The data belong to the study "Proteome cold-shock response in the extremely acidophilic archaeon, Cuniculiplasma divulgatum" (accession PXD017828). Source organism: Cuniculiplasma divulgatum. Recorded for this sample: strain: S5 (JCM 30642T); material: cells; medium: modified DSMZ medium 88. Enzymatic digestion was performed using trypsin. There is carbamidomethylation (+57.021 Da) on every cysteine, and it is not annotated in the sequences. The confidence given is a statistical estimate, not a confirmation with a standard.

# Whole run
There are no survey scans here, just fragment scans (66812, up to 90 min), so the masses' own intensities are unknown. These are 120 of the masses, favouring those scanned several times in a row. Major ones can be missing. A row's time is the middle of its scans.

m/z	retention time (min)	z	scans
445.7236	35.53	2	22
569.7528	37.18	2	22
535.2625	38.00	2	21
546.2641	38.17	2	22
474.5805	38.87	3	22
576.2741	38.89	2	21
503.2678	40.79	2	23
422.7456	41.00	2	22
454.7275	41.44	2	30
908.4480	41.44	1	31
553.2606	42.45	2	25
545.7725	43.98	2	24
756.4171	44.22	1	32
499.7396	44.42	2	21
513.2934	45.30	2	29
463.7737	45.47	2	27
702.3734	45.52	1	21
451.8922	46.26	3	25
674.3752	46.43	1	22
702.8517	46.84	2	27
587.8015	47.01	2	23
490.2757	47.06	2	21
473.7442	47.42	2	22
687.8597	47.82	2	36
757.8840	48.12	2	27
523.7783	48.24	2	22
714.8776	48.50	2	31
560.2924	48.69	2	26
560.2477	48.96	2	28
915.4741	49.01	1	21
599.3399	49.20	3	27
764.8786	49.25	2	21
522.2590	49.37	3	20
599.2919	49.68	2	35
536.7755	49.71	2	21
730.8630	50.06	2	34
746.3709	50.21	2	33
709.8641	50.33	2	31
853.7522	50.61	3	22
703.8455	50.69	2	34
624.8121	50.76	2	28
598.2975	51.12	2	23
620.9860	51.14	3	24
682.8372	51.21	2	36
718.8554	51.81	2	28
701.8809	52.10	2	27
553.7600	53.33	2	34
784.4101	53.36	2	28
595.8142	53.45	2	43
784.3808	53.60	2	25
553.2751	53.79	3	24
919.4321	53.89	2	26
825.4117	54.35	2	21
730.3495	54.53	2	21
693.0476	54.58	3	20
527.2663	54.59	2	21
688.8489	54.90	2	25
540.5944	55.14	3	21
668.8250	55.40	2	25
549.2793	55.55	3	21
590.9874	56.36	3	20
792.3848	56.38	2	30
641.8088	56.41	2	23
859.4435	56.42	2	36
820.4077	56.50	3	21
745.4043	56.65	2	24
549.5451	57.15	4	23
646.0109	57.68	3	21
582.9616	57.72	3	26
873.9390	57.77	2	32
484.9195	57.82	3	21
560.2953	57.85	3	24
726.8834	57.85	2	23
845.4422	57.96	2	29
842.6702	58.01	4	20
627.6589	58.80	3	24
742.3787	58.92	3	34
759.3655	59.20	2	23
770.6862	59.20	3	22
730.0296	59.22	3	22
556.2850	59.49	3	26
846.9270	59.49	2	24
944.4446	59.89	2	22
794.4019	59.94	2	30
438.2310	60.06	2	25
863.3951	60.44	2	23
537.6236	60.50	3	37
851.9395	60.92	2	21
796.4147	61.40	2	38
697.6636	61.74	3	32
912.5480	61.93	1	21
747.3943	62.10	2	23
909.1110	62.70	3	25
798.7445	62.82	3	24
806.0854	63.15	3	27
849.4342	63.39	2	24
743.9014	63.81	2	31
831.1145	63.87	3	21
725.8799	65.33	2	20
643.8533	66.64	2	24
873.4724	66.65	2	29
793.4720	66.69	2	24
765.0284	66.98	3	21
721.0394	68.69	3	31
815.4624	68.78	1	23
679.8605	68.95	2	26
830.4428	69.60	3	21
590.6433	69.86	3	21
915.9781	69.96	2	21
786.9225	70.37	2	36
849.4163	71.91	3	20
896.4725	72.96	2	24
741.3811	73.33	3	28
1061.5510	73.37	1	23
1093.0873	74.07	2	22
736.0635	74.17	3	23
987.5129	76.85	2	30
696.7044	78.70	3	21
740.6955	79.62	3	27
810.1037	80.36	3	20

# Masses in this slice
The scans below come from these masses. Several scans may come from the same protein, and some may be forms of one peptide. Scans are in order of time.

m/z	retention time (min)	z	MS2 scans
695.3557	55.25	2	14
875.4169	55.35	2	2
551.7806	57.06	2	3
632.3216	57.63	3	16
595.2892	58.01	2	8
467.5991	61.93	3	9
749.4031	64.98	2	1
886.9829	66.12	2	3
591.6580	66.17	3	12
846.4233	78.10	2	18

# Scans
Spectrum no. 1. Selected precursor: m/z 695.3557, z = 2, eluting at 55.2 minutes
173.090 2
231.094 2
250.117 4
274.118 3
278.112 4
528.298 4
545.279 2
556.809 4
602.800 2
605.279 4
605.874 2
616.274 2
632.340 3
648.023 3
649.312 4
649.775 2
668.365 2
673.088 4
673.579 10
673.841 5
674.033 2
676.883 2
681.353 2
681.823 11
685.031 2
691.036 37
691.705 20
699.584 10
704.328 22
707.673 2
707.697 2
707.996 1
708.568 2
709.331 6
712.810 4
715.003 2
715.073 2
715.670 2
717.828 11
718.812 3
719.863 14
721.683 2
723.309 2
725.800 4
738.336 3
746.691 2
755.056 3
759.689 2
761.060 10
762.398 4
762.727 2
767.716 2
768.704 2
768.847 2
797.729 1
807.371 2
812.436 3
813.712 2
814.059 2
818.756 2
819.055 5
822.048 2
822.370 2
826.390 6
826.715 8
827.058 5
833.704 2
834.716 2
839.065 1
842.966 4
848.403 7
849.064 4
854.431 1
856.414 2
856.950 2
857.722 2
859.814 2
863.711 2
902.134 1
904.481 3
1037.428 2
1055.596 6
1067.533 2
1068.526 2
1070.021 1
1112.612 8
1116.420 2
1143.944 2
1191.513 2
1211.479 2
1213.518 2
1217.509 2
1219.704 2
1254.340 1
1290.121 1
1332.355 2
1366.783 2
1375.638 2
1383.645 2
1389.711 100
Annotation:
632.340 y6
1055.596 y11
528.298 y11^2
1112.612 y12
556.809 y12^2
278.112 b2
250.117 a2
1389.711 precursor
Candidate sequences:
1) NYGPGAVVSAAIDR (tentative)
From: D-glycero-D-manno-heptose 7-phosphate kinase (CPM_1015, A0A1N5UJH4), if the peptide is right

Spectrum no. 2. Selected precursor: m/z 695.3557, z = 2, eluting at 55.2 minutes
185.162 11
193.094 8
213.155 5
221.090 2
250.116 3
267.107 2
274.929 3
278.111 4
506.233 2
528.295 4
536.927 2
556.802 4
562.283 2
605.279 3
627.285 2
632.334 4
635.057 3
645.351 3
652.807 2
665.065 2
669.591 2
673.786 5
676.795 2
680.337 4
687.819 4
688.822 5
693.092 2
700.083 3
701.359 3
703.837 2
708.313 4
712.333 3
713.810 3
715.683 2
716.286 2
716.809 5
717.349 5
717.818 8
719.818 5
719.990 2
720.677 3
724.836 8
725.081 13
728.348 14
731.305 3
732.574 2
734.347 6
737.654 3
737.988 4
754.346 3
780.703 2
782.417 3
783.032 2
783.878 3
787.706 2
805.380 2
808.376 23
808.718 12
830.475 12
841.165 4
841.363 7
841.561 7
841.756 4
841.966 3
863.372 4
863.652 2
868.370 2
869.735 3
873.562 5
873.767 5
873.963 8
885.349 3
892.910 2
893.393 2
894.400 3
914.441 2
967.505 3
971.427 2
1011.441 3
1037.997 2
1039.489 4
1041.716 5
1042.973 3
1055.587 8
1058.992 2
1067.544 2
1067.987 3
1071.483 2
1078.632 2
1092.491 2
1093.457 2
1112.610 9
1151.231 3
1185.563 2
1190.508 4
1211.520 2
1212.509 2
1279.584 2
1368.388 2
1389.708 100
Annotation:
632.334 y6
830.475 y8
1055.587 y11
528.295 y11^2
1112.610 y12
556.802 y12^2
278.111 b2
250.116 a2
1389.708 precursor
Candidate sequences:
1) NYGPGAVVSAAIDR (fairly confident)
From: D-glycero-D-manno-heptose 7-phosphate kinase (CPM_1015, A0A1N5UJH4)

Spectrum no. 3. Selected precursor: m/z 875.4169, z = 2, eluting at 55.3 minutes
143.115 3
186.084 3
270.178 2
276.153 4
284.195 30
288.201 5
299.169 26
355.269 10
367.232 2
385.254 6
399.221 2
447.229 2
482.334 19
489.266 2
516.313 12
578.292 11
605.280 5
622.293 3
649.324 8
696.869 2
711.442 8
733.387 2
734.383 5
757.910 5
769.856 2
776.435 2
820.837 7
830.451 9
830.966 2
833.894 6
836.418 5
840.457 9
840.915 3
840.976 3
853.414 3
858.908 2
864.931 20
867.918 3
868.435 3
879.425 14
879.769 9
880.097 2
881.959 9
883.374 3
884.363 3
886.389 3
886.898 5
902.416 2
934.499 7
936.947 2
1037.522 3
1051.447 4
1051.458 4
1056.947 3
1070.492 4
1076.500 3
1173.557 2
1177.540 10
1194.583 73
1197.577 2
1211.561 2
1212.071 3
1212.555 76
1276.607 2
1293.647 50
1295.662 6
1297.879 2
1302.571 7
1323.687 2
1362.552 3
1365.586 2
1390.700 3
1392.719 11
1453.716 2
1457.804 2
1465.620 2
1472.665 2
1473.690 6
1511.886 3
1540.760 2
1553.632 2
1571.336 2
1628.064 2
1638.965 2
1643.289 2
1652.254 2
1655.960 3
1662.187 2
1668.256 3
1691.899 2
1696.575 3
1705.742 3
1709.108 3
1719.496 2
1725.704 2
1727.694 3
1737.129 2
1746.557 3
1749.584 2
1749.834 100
Annotation:
288.201 y2
385.254 y3
776.435 y6
1390.700 y11
1365.586 b12
1749.834 precursor
Candidate sequences:
1) TGSNEEENIDYIPLR (fairly confident)
From: CRISPR-associated endonuclease Cas1 (cas1, A0A1N5W397)

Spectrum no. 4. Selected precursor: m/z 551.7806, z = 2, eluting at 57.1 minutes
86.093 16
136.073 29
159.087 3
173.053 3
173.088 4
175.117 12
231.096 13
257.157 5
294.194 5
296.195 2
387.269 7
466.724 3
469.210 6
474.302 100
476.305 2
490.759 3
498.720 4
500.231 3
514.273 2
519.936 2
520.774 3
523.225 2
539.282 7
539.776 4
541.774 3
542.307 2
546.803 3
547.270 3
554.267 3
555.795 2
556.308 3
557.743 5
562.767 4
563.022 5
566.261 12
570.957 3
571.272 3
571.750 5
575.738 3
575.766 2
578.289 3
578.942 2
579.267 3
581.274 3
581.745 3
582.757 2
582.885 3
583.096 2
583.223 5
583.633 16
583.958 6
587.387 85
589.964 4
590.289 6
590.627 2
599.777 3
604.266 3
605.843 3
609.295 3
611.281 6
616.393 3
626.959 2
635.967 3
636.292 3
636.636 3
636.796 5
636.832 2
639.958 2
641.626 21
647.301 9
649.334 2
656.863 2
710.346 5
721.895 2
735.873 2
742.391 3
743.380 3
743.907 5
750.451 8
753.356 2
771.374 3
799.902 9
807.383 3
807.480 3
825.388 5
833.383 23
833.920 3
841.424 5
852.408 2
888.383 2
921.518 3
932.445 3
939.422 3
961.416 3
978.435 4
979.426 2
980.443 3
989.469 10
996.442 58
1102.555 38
Annotation:
175.117 y1
647.301 y5
833.383 y6
932.445 y7
466.724 y7^2
989.469 y8
1102.555 precursor
Candidate sequences:
1) LGVWDDIER (leaning)
From: 50S ribosomal protein L4 (CSP5_1579, A0A1N5VYQ2), if the peptide is right

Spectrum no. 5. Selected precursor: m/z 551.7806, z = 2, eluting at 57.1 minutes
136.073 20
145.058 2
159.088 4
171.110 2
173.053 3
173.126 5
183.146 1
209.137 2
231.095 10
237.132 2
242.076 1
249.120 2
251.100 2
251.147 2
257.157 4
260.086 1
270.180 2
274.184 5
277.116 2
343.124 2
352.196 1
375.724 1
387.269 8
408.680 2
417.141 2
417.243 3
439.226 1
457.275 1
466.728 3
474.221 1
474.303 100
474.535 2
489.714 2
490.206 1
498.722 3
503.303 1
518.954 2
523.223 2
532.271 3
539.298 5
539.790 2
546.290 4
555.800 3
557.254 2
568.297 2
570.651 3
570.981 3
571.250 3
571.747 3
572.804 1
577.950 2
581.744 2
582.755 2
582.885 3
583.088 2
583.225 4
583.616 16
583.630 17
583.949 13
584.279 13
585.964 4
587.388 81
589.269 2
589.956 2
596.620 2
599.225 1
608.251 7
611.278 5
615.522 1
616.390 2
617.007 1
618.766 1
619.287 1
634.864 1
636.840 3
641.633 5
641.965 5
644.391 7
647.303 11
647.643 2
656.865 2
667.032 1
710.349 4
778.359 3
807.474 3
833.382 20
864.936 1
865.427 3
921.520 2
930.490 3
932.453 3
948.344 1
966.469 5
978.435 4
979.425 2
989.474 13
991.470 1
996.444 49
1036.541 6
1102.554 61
Annotation:
417.243 y3
532.271 y4
647.303 y5
833.382 y6
932.453 y7
466.728 y7^2
989.474 y8
171.110 b2
270.180 b3
408.680 y6-17^2
1102.554 precursor
Candidate sequences:
1) LGVWDDIER (leaning)
From: 50S ribosomal protein L4 (CSP5_1579, A0A1N5VYQ2), if the peptide is right

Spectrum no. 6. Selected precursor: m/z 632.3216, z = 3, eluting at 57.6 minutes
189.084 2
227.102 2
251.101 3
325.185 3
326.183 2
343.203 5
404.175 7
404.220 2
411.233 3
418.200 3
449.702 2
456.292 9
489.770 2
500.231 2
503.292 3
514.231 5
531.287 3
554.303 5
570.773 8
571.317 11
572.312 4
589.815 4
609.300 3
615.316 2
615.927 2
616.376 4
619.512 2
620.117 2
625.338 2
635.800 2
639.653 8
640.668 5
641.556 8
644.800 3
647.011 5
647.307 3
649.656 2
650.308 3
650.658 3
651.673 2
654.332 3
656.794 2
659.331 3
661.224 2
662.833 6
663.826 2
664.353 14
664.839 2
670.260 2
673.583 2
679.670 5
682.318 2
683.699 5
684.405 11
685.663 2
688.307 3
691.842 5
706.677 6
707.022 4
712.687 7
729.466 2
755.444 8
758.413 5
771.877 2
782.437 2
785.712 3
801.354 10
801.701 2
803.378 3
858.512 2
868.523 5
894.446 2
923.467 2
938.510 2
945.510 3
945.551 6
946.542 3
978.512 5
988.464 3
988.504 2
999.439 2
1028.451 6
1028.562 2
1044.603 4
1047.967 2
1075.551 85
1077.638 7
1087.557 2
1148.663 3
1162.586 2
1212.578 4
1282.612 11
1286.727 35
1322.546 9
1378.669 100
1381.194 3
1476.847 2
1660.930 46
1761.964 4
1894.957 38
Annotation: no ion series assigned
Candidate sequences: no reliable match

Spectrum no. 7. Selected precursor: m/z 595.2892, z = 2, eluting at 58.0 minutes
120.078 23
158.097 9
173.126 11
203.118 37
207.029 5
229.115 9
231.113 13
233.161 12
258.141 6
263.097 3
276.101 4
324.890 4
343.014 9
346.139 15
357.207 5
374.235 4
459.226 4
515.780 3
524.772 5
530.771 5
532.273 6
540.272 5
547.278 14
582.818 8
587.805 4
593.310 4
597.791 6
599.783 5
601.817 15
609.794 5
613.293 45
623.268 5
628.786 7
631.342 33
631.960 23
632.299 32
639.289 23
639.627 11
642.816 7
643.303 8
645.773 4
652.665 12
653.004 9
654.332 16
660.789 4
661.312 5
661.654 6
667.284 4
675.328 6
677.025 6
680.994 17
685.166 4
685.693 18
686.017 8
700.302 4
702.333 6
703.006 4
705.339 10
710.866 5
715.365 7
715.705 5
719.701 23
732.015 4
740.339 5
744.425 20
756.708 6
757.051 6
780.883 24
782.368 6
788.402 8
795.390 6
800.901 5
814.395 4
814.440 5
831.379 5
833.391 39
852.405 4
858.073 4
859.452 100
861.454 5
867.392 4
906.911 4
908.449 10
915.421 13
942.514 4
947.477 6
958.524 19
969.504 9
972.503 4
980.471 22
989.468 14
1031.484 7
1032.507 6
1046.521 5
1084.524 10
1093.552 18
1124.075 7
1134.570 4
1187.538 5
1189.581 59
Annotation: no ion series assigned
Candidate sequences: unknown

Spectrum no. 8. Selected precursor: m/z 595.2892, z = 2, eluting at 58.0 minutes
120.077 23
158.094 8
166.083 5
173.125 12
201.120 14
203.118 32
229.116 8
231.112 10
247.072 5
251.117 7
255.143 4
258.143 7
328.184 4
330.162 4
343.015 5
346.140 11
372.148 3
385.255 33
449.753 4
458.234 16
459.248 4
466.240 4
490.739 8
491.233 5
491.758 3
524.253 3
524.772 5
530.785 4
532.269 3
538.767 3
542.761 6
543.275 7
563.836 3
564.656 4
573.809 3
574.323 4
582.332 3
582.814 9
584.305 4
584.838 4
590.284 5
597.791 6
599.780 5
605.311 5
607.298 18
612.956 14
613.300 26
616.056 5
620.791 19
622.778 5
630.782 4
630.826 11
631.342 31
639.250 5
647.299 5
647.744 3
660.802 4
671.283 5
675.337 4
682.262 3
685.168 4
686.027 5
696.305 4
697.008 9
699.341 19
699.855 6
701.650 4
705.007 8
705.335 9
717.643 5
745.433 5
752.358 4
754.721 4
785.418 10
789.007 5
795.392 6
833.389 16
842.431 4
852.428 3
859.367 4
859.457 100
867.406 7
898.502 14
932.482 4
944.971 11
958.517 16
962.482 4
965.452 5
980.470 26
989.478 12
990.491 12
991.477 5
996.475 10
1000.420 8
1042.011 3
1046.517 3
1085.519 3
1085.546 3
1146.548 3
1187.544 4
Annotation:
532.269 y4
647.299 y5
833.389 y6
989.478 y8
201.120 b2
258.143 b3
158.094 y1-17
1085.519 y9-17
543.275 y9-17^2
Candidate sequences:
1) SLGVWDDIER (tentative)
From: 50S ribosomal protein L4 (CSP5_1579, A0A1N5VYQ2), if the peptide is right

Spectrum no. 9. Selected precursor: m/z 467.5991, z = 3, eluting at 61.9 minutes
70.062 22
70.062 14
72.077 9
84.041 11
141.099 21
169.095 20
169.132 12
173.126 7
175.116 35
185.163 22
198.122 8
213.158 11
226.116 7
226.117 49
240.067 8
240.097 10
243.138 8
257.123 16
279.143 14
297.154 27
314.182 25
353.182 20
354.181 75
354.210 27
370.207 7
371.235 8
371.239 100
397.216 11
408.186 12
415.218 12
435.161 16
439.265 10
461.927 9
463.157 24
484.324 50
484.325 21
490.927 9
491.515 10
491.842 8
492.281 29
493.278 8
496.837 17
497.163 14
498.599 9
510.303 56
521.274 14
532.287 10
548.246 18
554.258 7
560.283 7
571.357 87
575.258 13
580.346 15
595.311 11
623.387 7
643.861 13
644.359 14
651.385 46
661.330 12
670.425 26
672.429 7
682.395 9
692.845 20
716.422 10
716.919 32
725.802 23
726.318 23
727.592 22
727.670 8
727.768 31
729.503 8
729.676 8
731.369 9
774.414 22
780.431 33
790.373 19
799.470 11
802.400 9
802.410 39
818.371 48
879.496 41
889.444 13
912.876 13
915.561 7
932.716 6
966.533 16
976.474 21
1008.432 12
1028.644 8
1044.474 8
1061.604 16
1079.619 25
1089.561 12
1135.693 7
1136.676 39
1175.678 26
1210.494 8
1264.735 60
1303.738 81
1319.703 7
Annotation: no ion series assigned
Candidate sequences: no peptide assigned

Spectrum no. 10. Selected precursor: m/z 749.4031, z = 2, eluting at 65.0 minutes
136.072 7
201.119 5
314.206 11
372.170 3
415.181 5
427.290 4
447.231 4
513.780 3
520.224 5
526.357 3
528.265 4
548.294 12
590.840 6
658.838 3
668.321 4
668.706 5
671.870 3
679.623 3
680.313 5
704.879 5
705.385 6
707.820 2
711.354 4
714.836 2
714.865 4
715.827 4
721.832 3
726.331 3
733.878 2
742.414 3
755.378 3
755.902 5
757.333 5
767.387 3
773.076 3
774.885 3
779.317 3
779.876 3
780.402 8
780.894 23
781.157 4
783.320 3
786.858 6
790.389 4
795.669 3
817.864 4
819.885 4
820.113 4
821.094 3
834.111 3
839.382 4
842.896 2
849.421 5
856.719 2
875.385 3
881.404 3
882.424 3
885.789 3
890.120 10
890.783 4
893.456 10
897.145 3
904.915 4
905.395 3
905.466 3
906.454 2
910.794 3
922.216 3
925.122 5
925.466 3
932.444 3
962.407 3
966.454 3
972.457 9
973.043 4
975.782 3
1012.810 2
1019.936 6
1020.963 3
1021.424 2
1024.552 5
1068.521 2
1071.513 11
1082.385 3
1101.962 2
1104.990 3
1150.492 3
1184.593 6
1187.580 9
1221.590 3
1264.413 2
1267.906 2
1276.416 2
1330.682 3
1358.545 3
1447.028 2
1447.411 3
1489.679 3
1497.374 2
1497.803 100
Annotation:
1071.513 y10
1184.593 y11
314.206 b3
427.290 b4
526.357 b5
704.879 b13^2
705.385 b13^2 M+1
Candidate sequences:
1) SILIVTDSPMHLTA (tentative)
From: 50S ribosomal protein L4 (CSP5_1579, A0A1N5VYQ2), if the peptide is right

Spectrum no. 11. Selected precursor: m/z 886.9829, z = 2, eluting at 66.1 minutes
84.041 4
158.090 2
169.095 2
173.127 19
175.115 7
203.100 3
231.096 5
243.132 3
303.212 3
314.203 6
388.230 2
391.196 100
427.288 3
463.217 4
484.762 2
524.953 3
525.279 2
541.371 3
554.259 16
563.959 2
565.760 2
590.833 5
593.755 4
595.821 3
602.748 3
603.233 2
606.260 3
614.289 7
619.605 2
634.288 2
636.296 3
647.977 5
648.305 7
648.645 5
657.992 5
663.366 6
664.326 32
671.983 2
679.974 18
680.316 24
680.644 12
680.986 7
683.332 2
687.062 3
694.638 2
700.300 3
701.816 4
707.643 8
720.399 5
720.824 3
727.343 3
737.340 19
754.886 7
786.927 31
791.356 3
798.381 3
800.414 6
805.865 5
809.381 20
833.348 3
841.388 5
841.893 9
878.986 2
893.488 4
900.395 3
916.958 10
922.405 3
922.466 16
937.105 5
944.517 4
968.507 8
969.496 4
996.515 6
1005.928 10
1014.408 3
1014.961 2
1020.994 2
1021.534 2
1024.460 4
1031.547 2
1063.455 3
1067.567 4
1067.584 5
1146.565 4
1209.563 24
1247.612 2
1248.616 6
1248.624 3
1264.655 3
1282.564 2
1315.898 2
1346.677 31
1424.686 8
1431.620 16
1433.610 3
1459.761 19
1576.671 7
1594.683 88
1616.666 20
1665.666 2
Annotation:
944.517 y8
1031.547 y9
1146.565 y10
1247.612 y11
1346.677 y12
1459.761 y13
786.927 y14^2
314.203 b3
427.288 b4
173.127 a2
1248.624 y11 M+1
Candidate sequences:
1) SILIVTDSPMHLTAFK (fairly confident)
From: 50S ribosomal protein L4 (CSP5_1579, A0A1N5VYQ2)

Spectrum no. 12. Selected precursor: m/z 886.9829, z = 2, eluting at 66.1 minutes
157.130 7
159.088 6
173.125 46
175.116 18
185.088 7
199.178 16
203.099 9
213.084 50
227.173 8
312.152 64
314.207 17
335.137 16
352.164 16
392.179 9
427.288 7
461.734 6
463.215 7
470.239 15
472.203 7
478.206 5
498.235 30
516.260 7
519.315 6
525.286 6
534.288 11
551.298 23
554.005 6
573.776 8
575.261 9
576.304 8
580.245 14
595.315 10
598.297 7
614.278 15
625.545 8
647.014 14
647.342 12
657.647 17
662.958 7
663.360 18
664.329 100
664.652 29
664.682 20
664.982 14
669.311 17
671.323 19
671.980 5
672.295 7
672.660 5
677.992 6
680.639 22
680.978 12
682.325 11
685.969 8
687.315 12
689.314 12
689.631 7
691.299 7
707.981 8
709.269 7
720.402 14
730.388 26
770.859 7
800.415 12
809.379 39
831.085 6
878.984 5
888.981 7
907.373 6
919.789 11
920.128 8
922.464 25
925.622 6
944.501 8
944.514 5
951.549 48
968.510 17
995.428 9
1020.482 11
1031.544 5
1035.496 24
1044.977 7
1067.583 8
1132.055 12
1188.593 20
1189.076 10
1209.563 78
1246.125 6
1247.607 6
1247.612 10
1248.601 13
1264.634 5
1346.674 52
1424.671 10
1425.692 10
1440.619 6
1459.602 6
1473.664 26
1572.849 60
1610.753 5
Same precursor as scan 11 and at about the same time. Shared peaks include scan 11's b3, b4, y8, y9, y11 and y12.
Annotation:
944.501 y8
1031.544 y9
573.776 y10^2
1247.607 y11
1346.674 y12
730.388 y13^2
1572.849 y14
314.207 b3
427.288 b4
173.125 a2
Candidate sequences:
1) SILIVTDSPMHLTAFK (fairly confident)
From: 50S ribosomal protein L4 (CSP5_1579, A0A1N5VYQ2)

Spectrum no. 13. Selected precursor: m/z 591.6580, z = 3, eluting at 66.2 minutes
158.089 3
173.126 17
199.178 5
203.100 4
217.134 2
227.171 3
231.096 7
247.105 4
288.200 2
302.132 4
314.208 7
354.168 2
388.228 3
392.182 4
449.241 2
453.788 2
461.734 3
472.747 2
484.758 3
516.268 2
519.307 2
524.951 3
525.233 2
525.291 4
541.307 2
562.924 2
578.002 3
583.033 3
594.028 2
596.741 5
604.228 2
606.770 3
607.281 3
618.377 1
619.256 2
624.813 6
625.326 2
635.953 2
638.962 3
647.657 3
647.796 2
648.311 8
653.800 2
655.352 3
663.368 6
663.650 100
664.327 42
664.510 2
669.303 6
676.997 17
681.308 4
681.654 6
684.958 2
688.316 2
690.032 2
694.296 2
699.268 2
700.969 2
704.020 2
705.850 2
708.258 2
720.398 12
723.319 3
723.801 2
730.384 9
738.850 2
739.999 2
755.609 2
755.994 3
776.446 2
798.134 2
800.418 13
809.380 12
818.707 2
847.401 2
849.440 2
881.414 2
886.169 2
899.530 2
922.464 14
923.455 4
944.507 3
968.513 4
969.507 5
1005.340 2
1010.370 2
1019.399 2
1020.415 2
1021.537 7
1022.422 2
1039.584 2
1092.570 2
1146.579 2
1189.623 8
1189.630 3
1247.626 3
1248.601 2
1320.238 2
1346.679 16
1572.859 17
The same neutral mass as scan 11, at another charge and at about the same time. Recurring here: scan 11's b3, y8, y10, y11 and y12.
Annotation:
944.507 y8
472.747 y8^2
516.268 y9^2
1146.579 y10
1247.626 y11
1346.679 y12
730.384 y13^2
1572.859 y14
524.951 y14^3
314.208 b3
449.241 y4-17
173.126 a2
Candidate sequences:
1) SILIVTDSPMHLTAFK (fairly confident)
From: 50S ribosomal protein L4 (CSP5_1579, A0A1N5VYQ2)

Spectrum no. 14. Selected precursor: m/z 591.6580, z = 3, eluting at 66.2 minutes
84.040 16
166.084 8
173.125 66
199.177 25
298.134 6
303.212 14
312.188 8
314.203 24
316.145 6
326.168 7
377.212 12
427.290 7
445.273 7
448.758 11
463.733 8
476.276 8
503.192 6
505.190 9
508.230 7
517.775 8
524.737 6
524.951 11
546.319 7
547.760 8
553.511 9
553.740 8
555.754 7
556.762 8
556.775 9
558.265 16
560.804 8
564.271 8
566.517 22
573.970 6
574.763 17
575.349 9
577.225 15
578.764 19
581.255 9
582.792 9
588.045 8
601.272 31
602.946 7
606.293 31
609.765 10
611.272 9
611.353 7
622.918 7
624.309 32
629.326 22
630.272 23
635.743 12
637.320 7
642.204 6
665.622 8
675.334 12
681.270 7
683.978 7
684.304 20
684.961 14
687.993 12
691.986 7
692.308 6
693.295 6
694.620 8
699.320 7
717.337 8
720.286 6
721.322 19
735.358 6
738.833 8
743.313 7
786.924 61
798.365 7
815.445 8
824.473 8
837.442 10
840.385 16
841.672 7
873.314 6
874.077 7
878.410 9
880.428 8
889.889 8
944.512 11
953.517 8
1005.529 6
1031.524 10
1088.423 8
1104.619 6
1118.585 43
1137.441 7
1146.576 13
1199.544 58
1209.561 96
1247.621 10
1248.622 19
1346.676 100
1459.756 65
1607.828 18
The same precursor as scan 13 and at about the same time. Shared peaks include scan 13's b3, y8, y10, y11, y12 and y14^3.
Annotation:
944.512 y8
1031.524 y9
1146.576 y10
1247.621 y11
624.309 y11^2
1346.676 y12
1459.756 y13
786.924 y14^2
524.951 y14^3
314.203 b3
427.290 b4
Candidate sequences:
1) SILIVTDSPMHLTAFK (fairly confident)
From: 50S ribosomal protein L4 (CSP5_1579, A0A1N5VYQ2)

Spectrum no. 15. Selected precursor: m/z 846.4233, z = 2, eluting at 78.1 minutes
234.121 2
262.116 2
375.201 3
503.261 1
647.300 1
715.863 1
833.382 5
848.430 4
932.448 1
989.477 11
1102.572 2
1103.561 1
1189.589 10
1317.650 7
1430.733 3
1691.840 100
Annotation:
647.300 y5
833.382 y6
932.448 y7
989.477 y8
1102.572 y9
1189.589 y10
1317.650 y11
1430.733 y12
715.863 y12^2
262.116 b2
375.201 b3
503.261 b4
234.121 a2
1691.840 precursor
Candidate sequences:
1) NFLQSLGVWDDIER (confident)
From: 50S ribosomal protein L4 (CSP5_1579, A0A1N5VYQ2)

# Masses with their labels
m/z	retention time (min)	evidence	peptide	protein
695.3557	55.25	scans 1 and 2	NYGPGAVVSAAIDR	D-glycero-D-manno-heptose 7-phosphate kinase (A0A1N5UJH4)
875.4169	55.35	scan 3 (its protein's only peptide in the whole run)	TGSNEEENIDYIPLR	cas1 (rests on one peptide)
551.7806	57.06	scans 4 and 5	LGVWDDIER (uncertain)	50S ribosomal protein L4 (A0A1N5VYQ2), if the peptide is right
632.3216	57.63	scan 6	unknown	-
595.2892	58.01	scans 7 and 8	SLGVWDDIER (uncertain)	50S ribosomal protein L4 (A0A1N5VYQ2), if the peptide is right
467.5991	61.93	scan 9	unknown	-
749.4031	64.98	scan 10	SILIVTDSPMHLTA (uncertain)	50S ribosomal protein L4 (A0A1N5VYQ2), if the peptide is right
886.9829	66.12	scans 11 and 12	SILIVTDSPMHLTAFK	50S ribosomal protein L4 (A0A1N5VYQ2)
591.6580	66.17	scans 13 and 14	SILIVTDSPMHLTAFK	50S ribosomal protein L4 (A0A1N5VYQ2)
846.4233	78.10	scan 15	NFLQSLGVWDDIER	50S ribosomal protein L4 (A0A1N5VYQ2)

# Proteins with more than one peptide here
- Scans 11, 12, 13, 14 and 15: 2 peptides of 50S ribosomal protein L4 (CSP5_1579, A0A1N5VYQ2). These scans cover residues 158-171 and 195-210 of its 251 residues. Scans 4, 5, 8 and 10 may belong here too.